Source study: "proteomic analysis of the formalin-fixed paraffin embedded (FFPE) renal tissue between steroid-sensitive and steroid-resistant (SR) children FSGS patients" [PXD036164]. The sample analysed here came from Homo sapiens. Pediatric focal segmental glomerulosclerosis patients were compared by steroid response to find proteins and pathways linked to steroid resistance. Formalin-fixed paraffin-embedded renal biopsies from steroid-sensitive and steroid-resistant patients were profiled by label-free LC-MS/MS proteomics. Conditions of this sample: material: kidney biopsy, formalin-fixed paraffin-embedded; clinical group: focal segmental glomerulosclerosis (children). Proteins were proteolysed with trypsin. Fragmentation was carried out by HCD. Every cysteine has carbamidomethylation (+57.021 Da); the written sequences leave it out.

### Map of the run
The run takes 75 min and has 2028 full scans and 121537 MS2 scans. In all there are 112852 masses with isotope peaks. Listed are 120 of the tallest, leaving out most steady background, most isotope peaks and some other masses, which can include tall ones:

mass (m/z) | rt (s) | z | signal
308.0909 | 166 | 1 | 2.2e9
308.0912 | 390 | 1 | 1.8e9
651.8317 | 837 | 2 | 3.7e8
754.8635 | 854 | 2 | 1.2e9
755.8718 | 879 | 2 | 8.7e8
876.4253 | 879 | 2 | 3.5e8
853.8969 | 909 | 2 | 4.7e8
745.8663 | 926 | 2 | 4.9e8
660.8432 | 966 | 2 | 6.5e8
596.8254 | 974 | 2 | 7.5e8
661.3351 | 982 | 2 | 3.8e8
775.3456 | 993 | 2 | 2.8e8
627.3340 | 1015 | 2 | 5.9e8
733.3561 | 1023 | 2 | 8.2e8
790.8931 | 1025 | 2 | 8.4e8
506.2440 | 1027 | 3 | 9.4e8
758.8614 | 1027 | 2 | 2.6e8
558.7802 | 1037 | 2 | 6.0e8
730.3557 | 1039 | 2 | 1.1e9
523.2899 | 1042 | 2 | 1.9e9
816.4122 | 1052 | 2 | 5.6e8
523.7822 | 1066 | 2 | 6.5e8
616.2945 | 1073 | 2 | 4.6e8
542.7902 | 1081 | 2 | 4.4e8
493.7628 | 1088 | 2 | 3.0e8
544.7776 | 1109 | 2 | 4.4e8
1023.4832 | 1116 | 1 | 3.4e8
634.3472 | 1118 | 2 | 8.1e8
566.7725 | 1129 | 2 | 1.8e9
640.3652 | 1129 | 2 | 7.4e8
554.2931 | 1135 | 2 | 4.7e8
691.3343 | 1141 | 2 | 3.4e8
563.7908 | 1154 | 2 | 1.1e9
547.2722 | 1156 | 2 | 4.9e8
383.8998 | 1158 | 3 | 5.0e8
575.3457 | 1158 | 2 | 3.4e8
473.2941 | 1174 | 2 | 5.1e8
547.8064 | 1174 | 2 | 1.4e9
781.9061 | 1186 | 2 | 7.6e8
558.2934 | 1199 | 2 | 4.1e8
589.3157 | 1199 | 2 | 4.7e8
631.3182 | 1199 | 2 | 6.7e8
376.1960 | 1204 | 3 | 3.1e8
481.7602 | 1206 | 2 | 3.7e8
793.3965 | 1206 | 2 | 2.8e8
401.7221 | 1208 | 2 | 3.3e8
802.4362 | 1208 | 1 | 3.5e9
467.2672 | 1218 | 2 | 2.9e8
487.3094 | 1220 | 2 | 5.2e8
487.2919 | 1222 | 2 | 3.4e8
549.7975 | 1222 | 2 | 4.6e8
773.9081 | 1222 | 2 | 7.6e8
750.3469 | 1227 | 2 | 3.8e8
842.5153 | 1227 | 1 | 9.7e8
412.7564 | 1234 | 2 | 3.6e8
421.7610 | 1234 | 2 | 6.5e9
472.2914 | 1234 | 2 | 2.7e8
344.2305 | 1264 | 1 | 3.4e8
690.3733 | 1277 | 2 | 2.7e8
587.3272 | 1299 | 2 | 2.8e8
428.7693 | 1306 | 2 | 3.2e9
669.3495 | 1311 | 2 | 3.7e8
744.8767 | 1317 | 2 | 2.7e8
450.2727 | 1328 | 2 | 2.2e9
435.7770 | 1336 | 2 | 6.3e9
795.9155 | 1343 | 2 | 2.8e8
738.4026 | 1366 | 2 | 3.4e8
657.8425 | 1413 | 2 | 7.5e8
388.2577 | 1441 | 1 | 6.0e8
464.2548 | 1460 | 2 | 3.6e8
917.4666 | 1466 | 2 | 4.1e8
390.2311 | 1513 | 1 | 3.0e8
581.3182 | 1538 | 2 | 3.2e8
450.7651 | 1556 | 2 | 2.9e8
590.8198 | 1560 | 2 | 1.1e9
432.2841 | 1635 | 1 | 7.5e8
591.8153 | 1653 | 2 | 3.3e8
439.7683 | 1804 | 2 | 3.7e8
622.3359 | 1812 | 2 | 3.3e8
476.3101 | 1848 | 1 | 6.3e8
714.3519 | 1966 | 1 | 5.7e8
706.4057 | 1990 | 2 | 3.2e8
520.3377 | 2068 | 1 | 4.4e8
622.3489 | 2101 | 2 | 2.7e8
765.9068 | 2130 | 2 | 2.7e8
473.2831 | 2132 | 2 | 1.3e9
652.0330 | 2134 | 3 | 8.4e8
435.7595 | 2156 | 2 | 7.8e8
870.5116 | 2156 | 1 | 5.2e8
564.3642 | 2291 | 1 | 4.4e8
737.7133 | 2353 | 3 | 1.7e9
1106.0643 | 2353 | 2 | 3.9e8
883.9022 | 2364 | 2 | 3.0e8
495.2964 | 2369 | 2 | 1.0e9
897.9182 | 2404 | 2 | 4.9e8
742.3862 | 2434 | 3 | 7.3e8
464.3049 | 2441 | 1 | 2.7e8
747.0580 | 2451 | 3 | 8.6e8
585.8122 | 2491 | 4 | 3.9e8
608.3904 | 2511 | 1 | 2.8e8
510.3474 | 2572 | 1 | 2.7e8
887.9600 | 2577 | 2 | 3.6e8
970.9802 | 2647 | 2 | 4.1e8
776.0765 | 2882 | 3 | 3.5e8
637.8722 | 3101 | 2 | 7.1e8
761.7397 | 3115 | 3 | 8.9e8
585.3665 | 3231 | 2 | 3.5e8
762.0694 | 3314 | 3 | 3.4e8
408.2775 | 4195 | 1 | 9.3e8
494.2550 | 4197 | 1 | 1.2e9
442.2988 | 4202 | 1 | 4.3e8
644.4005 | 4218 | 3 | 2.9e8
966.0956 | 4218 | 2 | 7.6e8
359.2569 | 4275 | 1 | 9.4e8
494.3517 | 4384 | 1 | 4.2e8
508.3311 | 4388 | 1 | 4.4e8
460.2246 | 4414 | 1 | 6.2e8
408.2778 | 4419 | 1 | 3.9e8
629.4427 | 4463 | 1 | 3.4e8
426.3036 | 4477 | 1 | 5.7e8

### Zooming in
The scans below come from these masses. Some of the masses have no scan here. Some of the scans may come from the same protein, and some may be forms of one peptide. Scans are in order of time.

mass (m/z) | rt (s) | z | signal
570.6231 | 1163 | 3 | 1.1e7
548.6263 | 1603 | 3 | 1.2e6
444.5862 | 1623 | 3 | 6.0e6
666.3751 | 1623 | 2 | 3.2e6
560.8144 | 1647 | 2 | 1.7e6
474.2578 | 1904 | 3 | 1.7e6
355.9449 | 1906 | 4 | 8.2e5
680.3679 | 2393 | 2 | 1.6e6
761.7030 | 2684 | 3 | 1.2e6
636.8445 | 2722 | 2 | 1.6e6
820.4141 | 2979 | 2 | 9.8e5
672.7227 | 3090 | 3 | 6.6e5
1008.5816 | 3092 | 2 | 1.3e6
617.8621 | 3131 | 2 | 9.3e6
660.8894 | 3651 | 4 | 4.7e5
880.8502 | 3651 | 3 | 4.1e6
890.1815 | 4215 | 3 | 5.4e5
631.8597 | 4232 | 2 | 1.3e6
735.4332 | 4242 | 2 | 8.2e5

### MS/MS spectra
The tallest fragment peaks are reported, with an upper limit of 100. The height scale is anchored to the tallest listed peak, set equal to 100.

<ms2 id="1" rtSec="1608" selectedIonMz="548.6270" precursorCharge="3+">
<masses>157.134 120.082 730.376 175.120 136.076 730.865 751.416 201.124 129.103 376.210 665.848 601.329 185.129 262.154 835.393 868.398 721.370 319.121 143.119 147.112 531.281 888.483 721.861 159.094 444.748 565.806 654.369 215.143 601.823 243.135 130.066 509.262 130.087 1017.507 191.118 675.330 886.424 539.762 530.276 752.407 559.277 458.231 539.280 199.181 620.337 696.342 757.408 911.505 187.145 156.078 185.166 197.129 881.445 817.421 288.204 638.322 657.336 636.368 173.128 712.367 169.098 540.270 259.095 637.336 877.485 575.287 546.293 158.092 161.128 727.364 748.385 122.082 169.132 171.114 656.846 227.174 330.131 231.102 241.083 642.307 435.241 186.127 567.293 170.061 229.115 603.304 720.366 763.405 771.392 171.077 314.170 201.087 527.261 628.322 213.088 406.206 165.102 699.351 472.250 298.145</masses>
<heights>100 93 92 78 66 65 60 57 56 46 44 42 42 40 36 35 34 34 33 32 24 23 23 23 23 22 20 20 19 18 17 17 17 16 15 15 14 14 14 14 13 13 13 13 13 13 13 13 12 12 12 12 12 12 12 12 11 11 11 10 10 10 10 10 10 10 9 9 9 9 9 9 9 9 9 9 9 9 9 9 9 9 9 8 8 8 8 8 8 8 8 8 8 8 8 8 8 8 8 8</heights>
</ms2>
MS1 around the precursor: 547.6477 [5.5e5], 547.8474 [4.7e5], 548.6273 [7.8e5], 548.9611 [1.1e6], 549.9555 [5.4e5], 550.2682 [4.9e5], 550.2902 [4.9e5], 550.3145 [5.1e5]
Fragment ions: 175.120 y1+ | 546.293 y4+ | 675.330 y5+ | 888.483 y7+ | 444.748 y7++ | 1017.507 y8+ | 509.262 y8++ | 565.806 y9++ | 601.329 y10++ | 665.848 y11++ | 730.376 y12++ | 185.129 b2+ | 314.170 b3+ | 158.092 y1-NH3+ | 656.846 y11-H2O++ | 657.336 y11-NH3++ | 721.370 y12-H2O++ | 721.861 y12-NH3++ | 157.134 a2+ | 330.131 int. EEA
Match: ALEEALEAK[+14.0157]EELER
Reliability: highly likely
Source protein: Myosin-11 (MYH11, P35749)

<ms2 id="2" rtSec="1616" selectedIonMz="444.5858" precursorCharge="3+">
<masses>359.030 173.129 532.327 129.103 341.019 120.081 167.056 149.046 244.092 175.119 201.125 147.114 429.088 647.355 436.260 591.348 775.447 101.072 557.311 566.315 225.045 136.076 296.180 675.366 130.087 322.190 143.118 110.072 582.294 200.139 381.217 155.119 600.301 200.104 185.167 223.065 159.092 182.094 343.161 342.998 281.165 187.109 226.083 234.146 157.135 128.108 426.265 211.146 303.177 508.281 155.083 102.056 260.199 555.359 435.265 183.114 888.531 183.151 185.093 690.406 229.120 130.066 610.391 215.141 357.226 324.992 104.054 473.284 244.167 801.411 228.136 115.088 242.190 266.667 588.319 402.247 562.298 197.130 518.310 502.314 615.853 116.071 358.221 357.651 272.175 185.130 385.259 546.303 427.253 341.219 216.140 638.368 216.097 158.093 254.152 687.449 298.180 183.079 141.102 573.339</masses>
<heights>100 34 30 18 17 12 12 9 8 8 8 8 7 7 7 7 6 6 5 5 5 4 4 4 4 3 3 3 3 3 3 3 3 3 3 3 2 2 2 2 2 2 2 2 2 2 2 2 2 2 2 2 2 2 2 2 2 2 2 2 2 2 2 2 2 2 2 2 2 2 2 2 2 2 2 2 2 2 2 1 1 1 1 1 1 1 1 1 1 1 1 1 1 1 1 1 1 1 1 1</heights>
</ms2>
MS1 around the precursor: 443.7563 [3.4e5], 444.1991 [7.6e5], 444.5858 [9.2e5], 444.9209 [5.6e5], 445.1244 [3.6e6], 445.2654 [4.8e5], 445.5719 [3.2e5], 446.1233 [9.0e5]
Fragment ions: 175.119 y1+ | 322.190 y2+ | 435.265 y3+ | 532.327 y4+ | 266.667 y4++ | 647.355 y5+ | 775.447 y6+ | 888.531 y7+ | 566.315 y9++ | 615.853 y10++ | 201.125 b2+ | 158.093 y1-NH3+ | 436.260 y7-NH3++ | 557.311 y9-H2O++ | 183.114 b2-H2O+ | 173.129 a2+ | 343.161 int. VEN | 102.056 imm E | 120.081 imm F
Match: TVENIKDPLFR
Reliability: almost certain
Source protein: Cytoplasmic dynein 1 heavy chain 1 (DYNC1H1, Q14204)

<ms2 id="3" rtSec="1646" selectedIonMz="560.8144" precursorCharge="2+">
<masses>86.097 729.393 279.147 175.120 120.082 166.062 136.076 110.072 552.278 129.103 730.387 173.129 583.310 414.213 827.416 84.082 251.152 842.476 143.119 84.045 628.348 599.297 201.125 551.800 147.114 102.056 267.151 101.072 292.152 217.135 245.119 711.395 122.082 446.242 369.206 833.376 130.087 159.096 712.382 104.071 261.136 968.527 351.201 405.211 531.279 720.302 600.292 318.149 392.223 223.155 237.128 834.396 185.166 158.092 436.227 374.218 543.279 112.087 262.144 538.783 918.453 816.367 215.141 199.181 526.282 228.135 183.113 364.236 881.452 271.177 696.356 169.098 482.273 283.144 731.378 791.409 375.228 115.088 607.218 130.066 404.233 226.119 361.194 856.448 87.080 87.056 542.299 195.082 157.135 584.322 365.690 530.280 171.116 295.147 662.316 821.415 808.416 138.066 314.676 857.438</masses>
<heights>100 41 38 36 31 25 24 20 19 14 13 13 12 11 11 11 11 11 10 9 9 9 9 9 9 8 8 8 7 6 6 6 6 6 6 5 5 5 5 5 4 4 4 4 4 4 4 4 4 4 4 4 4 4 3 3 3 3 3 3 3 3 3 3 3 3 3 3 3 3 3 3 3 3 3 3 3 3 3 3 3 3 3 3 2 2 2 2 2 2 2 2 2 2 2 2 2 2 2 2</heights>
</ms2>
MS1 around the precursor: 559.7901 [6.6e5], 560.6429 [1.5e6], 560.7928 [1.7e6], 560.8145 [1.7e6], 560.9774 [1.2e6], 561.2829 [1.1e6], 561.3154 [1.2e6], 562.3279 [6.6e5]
Fragment ions: 175.120 y1+ | 729.393 y6+ | 842.476 y7+ | 166.062 b1+ | 279.147 b2+ | 158.092 y1-NH3+ | 261.136 b2-H2O+ | 374.218 b3-H2O+ | 138.066 a1+ | 251.152 a2+ | 364.236 a3+ | 84.045 imm E-H2O | 86.097 imm L/I | 101.072 imm Q | 102.056 imm E | 110.072 imm H | 112.087 imm R-NH3
Match: [+27.9949]-HLLPVETQR
Reliability: more likely than not
Source protein: Cytoplasmic dynein 1 heavy chain 1 (DYNC1H1, Q14204), if the peptide is right

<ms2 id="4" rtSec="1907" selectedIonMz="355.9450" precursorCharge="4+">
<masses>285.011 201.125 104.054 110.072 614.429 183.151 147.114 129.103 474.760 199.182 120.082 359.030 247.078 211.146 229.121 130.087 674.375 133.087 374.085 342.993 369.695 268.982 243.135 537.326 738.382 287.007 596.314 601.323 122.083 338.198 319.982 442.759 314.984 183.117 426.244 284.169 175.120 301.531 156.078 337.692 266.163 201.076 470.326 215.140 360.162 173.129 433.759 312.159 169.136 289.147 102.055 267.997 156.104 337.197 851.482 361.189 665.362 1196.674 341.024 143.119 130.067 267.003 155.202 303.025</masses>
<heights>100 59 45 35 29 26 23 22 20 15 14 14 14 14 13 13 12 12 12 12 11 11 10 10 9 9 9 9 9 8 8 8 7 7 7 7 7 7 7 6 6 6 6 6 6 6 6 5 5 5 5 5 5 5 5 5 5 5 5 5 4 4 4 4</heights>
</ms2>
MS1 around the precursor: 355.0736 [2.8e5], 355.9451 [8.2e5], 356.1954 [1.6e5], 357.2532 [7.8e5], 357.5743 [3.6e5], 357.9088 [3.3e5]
Fragment ions: 147.114 y1+ | 284.169 y2+ | 601.323 y5+ | 738.382 y6+ | 369.695 y6++ | 426.244 y7++ | 474.760 y8++ | 247.078 b2+ | 360.162 b3+ | 129.103 y1-H2O+ | 130.087 y1-NH3+ | 266.163 y2-H2O+ | 337.692 y6-CH4SO++ | 665.362 b6-H2O+ | 104.054 imm M | 110.072 imm H
Match: MDLLPLHM[+15.9949]GLHK
Reliability: almost certain
Source protein: Protein-glutamine gamma-glutamyltransferase 2 (TGM2, P21980)

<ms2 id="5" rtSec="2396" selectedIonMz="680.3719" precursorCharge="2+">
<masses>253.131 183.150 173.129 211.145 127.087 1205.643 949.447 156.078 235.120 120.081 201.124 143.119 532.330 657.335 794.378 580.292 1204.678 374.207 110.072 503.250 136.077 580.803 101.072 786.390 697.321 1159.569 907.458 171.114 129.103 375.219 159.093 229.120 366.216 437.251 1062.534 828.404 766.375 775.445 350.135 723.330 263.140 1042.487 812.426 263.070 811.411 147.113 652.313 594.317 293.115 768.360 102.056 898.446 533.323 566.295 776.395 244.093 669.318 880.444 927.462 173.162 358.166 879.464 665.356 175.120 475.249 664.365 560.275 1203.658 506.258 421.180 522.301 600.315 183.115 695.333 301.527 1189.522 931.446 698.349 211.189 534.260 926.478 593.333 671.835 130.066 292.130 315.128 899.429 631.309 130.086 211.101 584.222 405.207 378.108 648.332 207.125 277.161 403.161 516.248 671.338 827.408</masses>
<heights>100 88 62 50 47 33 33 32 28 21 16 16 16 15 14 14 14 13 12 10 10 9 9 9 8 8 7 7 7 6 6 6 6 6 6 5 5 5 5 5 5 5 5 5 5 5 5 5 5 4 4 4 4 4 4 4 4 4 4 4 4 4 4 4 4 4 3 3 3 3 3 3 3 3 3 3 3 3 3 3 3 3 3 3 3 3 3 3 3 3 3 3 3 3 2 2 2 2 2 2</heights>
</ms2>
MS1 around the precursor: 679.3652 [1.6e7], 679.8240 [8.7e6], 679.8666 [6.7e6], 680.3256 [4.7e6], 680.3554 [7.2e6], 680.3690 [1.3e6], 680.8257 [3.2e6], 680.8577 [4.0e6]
Fragment ions: nothing assigned
Match: unknown

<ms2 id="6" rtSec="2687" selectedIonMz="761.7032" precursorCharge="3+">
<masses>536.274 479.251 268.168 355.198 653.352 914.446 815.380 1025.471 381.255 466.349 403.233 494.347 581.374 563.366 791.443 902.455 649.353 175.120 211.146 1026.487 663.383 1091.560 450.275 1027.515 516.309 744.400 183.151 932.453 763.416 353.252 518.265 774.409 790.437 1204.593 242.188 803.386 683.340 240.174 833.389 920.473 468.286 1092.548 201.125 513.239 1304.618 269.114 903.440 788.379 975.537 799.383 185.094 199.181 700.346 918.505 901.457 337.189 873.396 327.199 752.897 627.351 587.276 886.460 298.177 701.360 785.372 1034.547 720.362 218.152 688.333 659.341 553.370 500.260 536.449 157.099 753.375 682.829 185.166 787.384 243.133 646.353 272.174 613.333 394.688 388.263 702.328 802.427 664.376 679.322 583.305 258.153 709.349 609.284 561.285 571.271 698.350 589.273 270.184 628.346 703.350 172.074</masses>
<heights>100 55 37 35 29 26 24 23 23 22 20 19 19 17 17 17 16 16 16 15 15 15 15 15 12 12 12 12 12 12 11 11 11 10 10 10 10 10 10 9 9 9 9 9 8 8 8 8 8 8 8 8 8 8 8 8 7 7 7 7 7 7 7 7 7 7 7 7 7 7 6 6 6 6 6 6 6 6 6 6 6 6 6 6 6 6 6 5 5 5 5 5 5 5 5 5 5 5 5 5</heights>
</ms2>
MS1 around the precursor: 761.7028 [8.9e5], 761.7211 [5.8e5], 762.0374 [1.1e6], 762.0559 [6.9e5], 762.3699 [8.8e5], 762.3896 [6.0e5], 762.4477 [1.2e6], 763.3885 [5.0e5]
Fragment ions: 175.120 y1+ | 272.174 y2+ | 653.352 y5+ | 1025.471 y8+ | 513.239 y8++ | 799.383 y13++ | 185.094 b2+ | 589.273 b6+ | 157.099 a2+
Match: SPSPGYPLVCVTPCDPHFPR
Reliability: highly likely
Source protein: Extracellular matrix organizing protein FRAS1 (FRAS1, Q86XX4)

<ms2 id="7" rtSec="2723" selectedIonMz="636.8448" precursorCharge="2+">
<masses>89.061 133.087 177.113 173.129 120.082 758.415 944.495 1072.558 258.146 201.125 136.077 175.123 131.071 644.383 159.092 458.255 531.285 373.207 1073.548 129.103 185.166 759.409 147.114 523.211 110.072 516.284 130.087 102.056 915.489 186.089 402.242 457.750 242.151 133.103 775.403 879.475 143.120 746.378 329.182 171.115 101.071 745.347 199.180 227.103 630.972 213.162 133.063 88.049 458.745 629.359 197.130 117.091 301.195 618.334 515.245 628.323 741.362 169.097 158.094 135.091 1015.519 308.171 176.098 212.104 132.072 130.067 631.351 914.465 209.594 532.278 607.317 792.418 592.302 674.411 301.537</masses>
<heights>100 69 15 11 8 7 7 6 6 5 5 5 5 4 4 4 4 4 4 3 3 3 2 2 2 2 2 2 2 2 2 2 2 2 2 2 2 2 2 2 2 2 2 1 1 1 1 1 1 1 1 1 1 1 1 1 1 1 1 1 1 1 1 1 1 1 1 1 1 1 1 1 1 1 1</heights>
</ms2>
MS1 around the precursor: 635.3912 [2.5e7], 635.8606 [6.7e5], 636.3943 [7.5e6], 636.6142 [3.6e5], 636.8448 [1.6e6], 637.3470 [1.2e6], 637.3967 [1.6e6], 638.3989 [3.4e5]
Fragment ions: 402.242 y3+ | 531.285 y4+ | 644.383 y5+ | 758.415 y6+ | 944.495 y7+ | 1015.519 y8+ | 1072.558 y9+ | 201.125 b2+ | 258.146 b3+ | 329.182 b4+ | 158.094 y1-NH3+ | 173.129 a2+ | 628.323 prec-NH3++ | 102.056 imm E | 159.092 imm W
Match: SLGAWNLENLR
Reliability: almost certain
Source protein: Nestin (NES, P48681)

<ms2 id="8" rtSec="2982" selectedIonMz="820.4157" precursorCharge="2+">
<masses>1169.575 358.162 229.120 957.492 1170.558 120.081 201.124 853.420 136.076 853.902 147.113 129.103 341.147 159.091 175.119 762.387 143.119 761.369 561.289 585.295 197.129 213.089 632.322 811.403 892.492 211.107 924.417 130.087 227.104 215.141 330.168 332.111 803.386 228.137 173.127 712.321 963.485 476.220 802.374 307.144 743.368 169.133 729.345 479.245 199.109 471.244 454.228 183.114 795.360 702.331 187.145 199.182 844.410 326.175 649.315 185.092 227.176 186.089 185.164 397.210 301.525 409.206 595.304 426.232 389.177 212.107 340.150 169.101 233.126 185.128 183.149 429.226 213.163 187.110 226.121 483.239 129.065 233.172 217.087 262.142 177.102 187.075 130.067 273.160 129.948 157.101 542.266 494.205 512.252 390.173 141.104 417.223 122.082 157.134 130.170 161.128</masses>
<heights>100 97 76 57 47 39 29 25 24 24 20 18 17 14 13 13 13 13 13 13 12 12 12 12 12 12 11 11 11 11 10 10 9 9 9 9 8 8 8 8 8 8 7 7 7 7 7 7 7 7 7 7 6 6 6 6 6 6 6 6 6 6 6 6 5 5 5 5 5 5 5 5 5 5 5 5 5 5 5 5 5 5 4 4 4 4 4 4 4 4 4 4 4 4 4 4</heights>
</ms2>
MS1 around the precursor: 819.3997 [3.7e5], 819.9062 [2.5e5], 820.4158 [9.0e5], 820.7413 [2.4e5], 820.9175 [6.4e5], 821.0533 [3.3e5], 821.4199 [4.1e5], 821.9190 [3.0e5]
Fragment ions: 147.113 y1+ | 561.289 y5+ | 632.322 y6+ | 761.369 y7+ | 957.492 y9+ | 479.245 y9++ | 1169.575 y11+ | 585.295 y11++ | 229.120 b2+ | 358.162 b3+ | 471.244 b4+ | 129.103 y1-H2O+ | 130.087 y1-NH3+ | 743.368 y7-H2O+ | 211.107 b2-H2O+ | 340.150 b3-H2O+ | 201.124 a2+ | 330.168 a3+ | 811.403 prec-H2O++ | 129.065 int. AG | 169.133 int. PV-CO | 185.092 int. PD-CO | 197.129 int. PV | 213.089 int. PD | 397.210 int. PVEA | 454.228 int. PVEAG
Match: [+27.9949]-TVEIPDPVEAGEEVK
Reliability: more likely than not
Competing matches: T[+27.9949]VEIPDPVEAGEEVK [less likely]
Localization is not certain.
Source protein: Protein-glutamine gamma-glutamyltransferase 2 (TGM2, P21980), if the peptide is right

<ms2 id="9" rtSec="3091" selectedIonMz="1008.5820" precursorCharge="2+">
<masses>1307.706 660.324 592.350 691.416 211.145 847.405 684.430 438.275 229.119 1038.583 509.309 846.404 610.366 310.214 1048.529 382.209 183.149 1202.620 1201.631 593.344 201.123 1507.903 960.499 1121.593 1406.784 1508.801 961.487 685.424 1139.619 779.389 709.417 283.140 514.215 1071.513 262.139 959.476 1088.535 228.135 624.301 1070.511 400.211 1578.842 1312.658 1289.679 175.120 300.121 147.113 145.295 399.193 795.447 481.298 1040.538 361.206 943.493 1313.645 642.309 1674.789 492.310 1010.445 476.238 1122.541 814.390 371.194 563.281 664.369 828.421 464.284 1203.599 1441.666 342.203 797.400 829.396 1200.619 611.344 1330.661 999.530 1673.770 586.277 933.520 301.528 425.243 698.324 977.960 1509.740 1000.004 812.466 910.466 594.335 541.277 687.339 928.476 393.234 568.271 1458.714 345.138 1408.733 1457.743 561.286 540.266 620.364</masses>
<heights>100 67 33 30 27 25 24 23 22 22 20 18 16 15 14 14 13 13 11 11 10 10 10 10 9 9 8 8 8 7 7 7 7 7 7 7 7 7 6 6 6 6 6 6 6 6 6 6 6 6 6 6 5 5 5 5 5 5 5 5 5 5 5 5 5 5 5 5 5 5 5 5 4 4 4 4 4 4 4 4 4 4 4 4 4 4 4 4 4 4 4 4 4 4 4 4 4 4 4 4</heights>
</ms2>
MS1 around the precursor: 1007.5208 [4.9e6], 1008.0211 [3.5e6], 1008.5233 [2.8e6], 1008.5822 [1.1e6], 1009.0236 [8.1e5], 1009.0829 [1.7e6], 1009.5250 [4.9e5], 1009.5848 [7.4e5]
Fragment ions: 147.113 y1+ | 684.430 y6+ | 1038.583 y9+ | 1139.619 y10+ | 1307.706 y12+ | 1406.784 y13+ | 211.145 b2+ | 310.214 b3+ | 438.275 b4+ | 509.309 b5+ | 610.366 b6+ | 709.417 b7+ | 795.447 y7-NH3+ | 592.350 b6-H2O+ | 691.416 b7-H2O+ | 183.149 a2+ | 342.203 int. LDL | 425.243 int. PVLD | 624.301 int. PATPEQ | 664.369 int. PEQPVL
Match: PLVQATVPATPEQPVLDLK
Reliability: almost certain
Source protein: Cytochrome b-c1 complex subunit Rieske, mitochondrial (UQCRFS1, P47985) (or a close relative)

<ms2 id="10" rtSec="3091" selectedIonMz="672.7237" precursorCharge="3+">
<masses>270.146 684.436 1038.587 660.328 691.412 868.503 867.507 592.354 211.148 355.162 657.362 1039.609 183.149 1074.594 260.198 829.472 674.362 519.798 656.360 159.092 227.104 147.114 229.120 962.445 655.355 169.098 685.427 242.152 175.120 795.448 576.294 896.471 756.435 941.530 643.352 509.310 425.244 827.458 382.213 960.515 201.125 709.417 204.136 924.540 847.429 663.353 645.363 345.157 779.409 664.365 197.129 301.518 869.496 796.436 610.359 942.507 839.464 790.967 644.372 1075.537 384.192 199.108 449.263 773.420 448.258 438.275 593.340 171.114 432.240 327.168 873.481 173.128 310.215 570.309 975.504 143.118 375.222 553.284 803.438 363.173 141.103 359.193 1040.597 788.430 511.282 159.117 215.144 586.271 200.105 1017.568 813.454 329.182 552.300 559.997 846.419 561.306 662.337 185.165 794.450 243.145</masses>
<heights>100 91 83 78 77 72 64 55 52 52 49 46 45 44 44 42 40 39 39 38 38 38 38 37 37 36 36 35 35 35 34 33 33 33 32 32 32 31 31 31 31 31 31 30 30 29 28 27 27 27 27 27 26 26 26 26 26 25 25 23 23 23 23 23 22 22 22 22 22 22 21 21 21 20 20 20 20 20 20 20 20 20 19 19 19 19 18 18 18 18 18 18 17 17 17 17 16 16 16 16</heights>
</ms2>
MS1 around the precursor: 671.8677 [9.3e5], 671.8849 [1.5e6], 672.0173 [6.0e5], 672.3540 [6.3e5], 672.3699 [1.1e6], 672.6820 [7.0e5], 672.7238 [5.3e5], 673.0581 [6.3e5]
The same neutral mass as scan 9, at another charge and at about the same time. The peaks in common include that scan's b3+, b4+, b5+, b6+, b7+, y1+, y6+ and y9+.
Fragment ions: 147.114 y1+ | 260.198 y2+ | 375.222 y3+ | 684.436 y6+ | 941.530 y8+ | 1038.587 y9+ | 519.798 y9++ | 570.309 y10++ | 211.148 b2+ | 310.215 b3+ | 438.275 b4+ | 509.310 b5+ | 610.359 b6+ | 709.417 b7+ | 795.448 y7-NH3+ | 511.282 y9-NH3++ | 561.306 y10-H2O++ | 645.363 y12-H2O++ | 592.354 b6-H2O+ | 593.340 b6-NH3+ | 691.412 b7-H2O+ | 183.149 a2+ | 270.146 int. PAT | 355.162 int. PEQ | 425.244 int. PVLD | 664.365 int. PEQPVL
Match: PLVQATVPATPEQPVLDLK
Reliability: almost certain
Source protein: Cytochrome b-c1 complex subunit Rieske, mitochondrial (UQCRFS1, P47985) (or a close relative)

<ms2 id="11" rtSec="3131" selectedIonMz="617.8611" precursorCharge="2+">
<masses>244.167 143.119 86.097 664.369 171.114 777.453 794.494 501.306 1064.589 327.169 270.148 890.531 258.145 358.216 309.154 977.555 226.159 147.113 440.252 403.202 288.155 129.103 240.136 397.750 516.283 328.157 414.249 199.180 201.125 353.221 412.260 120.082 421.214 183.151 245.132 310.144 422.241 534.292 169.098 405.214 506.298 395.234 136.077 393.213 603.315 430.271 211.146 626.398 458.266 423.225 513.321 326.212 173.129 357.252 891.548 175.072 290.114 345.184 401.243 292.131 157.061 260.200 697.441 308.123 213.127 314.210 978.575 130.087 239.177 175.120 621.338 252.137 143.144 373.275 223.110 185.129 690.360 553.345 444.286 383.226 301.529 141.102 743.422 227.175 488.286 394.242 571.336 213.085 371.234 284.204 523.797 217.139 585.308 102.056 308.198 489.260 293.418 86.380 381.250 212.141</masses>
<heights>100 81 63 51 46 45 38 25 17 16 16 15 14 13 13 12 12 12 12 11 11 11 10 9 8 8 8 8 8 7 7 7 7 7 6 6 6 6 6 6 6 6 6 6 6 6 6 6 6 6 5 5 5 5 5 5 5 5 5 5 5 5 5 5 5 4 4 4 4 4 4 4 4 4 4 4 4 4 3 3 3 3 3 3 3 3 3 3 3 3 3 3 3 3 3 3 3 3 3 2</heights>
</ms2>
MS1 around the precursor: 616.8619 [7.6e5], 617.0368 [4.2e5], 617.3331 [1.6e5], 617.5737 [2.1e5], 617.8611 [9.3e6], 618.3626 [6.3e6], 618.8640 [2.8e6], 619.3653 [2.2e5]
Fragment ions: 147.113 y1+ | 244.167 y2+ | 357.252 y3+ | 444.286 y4+ | 501.306 y5+ | 664.369 y6+ | 777.453 y7+ | 890.531 y8+ | 977.555 y9+ | 1064.589 y10+ | 171.114 b2+ | 258.145 b3+ | 458.266 b5+ | 571.336 b6+ | 129.103 y1-H2O+ | 130.087 y1-NH3+ | 523.797 y10-H2O++ | 240.136 b3-H2O+ | 327.169 b4-H2O+ | 440.252 b5-H2O+ | 553.345 b6-H2O+ | 143.119 a2+ | 430.271 a5+ | 157.061 int. SS-H2O | 173.129 int. LS-CO | 175.072 int. SS | 183.151 int. IP-CO | 199.180 int. LL-CO | 201.125 int. LS | 211.146 int. IP | 227.175 int. LL | 270.148 int. LSS-H2O | 288.155 int. LSS | 290.114 int. YGS-H2O | 308.123 int. YGS | 314.210 int. SLL | 401.243 int. LSSL | 86.097 imm L/I | 136.077 imm Y
Match: GLSSLLYGSIPK
Reliability: almost certain
Source protein: Tricarboxylate transport protein, mitochondrial (SLC25A1, P53007)

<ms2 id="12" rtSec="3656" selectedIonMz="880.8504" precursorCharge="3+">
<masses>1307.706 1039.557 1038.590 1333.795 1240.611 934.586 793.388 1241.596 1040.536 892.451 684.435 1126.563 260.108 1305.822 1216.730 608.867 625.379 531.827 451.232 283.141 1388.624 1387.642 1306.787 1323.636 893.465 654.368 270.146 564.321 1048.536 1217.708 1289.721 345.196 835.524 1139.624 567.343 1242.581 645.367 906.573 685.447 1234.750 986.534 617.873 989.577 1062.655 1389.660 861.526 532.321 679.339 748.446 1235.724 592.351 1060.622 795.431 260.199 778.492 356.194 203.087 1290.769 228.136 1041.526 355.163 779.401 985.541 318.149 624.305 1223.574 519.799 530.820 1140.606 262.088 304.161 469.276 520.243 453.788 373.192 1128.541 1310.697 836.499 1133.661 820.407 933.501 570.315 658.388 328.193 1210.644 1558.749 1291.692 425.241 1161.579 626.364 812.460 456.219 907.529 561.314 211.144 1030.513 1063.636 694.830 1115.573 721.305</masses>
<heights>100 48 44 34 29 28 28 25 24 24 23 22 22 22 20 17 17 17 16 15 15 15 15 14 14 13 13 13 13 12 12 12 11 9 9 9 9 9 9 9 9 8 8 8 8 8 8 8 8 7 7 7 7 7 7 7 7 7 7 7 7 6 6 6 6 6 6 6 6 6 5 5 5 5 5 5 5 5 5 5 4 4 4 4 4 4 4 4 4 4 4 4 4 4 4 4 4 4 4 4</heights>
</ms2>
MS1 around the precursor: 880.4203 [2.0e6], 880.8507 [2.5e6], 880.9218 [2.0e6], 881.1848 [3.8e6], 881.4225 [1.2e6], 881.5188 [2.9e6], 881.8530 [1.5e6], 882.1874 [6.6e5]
Against scan 9, the neutral mass is about 624.38 Da heavier. Recurring here: scan 9's y6+, y9+, y10+ and y12+. Shifted by that mass: that scan's b2+ to 835.524 (b9+ here), b3+ to 934.586 (b10+ here), b4+ to 1062.655 (b11+ here), b6+ to 1234.750 (b13+ here), b7+ to 1333.795 (b14+ here).
Fragment ions: 260.199 y2+ | 684.435 y6+ | 1038.590 y9+ | 519.799 y9++ | 1139.624 y10+ | 570.315 y10++ | 1210.644 y11+ | 1307.706 y12+ | 654.368 y12++ | 228.136 b3+ | 356.194 b5+ | 469.276 b6+ | 625.379 b7+ | 835.524 b9+ | 934.586 b10+ | 1062.655 b11+ | 531.827 b11++ | 1133.661 b12+ | 567.343 b12++ | 1234.750 b13+ | 617.873 b13++ | 1333.795 b14+ | 561.314 y10-H2O++ | 1289.721 y12-H2O+ | 645.367 y12-H2O++ | 1216.730 b13-H2O+ | 1217.708 b13-NH3+ | 608.867 b13-H2O++ | 658.388 b14-H2O++ | 270.146 int. PAT | 355.163 int. PEQ | 425.241 int. PVLD | 624.305 int. PATPEQ
Match: GVAGALRPLVQATVPATPEQPVLDLK
Reliability: almost certain
Source protein: Cytochrome b-c1 complex subunit Rieske, mitochondrial (UQCRFS1, P47985) (or a close relative)

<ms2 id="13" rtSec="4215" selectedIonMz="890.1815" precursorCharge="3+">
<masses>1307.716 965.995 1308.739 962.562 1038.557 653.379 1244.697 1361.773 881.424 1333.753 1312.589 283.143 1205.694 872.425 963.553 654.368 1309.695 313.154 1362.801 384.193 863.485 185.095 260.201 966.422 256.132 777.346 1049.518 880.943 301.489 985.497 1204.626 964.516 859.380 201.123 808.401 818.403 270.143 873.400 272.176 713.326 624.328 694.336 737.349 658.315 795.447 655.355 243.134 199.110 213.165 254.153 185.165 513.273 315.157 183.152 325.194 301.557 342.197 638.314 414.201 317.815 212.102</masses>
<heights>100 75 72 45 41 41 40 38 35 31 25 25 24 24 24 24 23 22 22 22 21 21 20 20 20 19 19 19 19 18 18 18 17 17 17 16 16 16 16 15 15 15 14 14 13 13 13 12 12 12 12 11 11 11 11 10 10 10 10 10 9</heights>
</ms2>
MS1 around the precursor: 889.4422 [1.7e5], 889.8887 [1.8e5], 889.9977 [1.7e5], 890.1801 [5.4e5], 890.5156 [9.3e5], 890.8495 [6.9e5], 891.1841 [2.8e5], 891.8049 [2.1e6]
Fragment ions: 260.201 y2+ | 1307.716 y12+ | 654.368 y12++ | 185.095 b2+ | 256.132 b3+ | 313.154 b4+ | 384.193 b5+ | 653.379 b7+ | 962.562 b10+ | 1361.773 b14+ | 795.447 y7-NH3+ | 1244.697 b13-H2O+
Match: [+27.9949]-GVAGALRPLVQATVPATPEQPVLDLK
Reliability: less likely
Source protein: Cytochrome b-c1 complex subunit Rieske, mitochondrial (UQCRFS1, P47985) (or a close relative), if the peptide is right

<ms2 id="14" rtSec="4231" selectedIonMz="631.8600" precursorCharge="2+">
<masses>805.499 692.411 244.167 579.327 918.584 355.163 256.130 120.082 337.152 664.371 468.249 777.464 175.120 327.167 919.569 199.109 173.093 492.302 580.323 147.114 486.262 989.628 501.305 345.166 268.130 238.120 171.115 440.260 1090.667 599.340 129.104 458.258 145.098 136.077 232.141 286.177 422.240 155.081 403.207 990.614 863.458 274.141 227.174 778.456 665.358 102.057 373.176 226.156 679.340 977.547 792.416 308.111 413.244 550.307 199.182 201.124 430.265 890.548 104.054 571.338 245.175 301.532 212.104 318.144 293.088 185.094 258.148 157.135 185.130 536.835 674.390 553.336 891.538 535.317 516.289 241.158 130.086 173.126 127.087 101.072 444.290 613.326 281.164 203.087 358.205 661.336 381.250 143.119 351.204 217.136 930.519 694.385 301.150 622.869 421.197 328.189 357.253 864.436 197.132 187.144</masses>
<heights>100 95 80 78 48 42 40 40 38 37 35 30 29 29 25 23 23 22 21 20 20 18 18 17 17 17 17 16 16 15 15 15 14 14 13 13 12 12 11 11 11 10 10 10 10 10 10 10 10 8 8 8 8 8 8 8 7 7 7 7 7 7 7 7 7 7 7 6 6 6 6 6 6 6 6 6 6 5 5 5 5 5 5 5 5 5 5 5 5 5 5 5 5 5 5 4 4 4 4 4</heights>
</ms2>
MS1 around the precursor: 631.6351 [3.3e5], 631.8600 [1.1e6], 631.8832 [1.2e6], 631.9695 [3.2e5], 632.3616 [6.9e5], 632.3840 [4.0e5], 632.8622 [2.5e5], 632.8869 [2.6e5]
Compared with scan 11, the neutral mass is about 28.00 Da heavier. Shared peaks include scan 11's y1+, y2+, y3+, y4+, y5+, y6+, y7+ and y8+. Moved by the same mass: that scan's b2+ to 199.109, b5+ to 486.262, b6+ to 599.340.
Fragment ions: 147.114 y1+ | 244.167 y2+ | 357.253 y3+ | 444.290 y4+ | 501.305 y5+ | 664.371 y6+ | 777.464 y7+ | 890.548 y8+ | 199.109 b2+ | 373.176 b4+ | 486.262 b5+ | 599.340 b6+ | 129.104 y1-H2O+ | 130.086 y1-NH3+ | 226.156 y2-H2O+ | 268.130 b3-H2O+ | 355.163 b4-H2O+ | 468.249 b5-H2O+ | 171.115 a2+ | 258.148 a3+ | 136.077 imm Y
Match: [+27.9949]-GLSSLLYGSIPK
Reliability: highly likely
Source protein: Tricarboxylate transport protein, mitochondrial (SLC25A1, P53007)

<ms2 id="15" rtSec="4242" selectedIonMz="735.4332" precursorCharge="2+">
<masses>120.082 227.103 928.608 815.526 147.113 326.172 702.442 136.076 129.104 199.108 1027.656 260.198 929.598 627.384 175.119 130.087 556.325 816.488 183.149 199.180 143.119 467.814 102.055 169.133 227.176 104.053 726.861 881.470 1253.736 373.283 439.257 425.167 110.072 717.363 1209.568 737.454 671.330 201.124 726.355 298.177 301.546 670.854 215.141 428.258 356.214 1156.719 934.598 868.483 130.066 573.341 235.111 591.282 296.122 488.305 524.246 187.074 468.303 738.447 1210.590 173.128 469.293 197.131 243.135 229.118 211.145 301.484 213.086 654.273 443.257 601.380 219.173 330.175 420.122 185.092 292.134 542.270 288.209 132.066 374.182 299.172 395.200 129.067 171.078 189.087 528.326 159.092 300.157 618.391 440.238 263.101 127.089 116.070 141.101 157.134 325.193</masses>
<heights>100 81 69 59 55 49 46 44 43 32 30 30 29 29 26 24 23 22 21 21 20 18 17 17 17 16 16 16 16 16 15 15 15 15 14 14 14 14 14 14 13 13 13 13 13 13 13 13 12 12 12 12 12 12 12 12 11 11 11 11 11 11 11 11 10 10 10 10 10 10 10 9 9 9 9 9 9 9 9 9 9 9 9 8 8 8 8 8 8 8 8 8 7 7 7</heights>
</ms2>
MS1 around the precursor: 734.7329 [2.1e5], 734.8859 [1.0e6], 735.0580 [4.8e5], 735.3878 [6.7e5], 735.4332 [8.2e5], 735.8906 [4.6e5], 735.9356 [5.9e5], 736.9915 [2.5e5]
Fragment ions: 147.113 y1+ | 260.198 y2+ | 373.283 y3+ | 488.305 y4+ | 601.380 y5+ | 702.442 y6+ | 815.526 y7+ | 928.608 y8+ | 1027.656 y9+ | 1156.719 y10+ | 627.384 y11++ | 129.104 y1-H2O+ | 130.087 y1-NH3+ | 618.391 y11-H2O++ | 296.122 b3-H2O+ | 425.167 b4-H2O+ | 102.055 a1+ | 189.087 a2+ | 326.172 int. PEV | 439.257 int. PEVL
Match: ESPEVLLTLDILK
Reliability: almost certain
Source protein: Cytoplasmic dynein 1 heavy chain 1 (DYNC1H1, Q14204)

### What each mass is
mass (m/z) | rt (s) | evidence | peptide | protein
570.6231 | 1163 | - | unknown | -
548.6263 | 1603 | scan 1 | ALEEALEAK[+14.0157]EELER | MYH11
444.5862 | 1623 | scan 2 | TVENIKDPLFR | DYNC1H1
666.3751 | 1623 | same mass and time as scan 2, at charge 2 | TVENIKDPLFR | DYNC1H1
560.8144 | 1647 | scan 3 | [+27.9949]-HLLPVETQR (uncertain) | DYNC1H1, if the peptide is right
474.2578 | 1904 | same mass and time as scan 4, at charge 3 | MDLLPLHM[+15.9949]GLHK | TGM2
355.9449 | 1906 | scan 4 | MDLLPLHM[+15.9949]GLHK | TGM2
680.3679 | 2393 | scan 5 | unknown | -
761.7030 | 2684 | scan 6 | SPSPGYPLVCVTPCDPHFPR | FRAS1
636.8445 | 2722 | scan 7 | SLGAWNLENLR | NES
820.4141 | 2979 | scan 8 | [+27.9949]-TVEIPDPVEAGEEVK (uncertain) | TGM2, if the peptide is right
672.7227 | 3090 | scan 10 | PLVQATVPATPEQPVLDLK | UQCRFS1 (or a close relative)
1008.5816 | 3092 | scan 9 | PLVQATVPATPEQPVLDLK | UQCRFS1 (or a close relative)
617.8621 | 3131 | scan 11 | GLSSLLYGSIPK | SLC25A1
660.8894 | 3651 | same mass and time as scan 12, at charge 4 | GVAGALRPLVQATVPATPEQPVLDLK | UQCRFS1 (or a close relative)
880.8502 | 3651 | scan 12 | GVAGALRPLVQATVPATPEQPVLDLK | UQCRFS1 (or a close relative)
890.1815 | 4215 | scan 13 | [+27.9949]-GVAGALRPLVQATVPATPEQPVLDLK (only a guess) | UQCRFS1 (or a close relative), if the peptide is right
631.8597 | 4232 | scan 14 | [+27.9949]-GLSSLLYGSIPK | SLC25A1
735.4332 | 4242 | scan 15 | ESPEVLLTLDILK | DYNC1H1

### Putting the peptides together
- Scans 2 and 15: 2 peptides of Cytoplasmic dynein 1 heavy chain 1 (DYNC1H1, Q14204). These scans cover residues 293-305 and 4401-4411 of its 4646 residues. Scan 3 may belong here too.
- Scans 9, 10 and 12: 2 peptides of Cytochrome b-c1 complex subunit Rieske, mitochondrial (UQCRFS1, P47985). These scans cover residues 21-46 of its 274 residues. Each could also come from a close relative. Scan 13 may belong here too.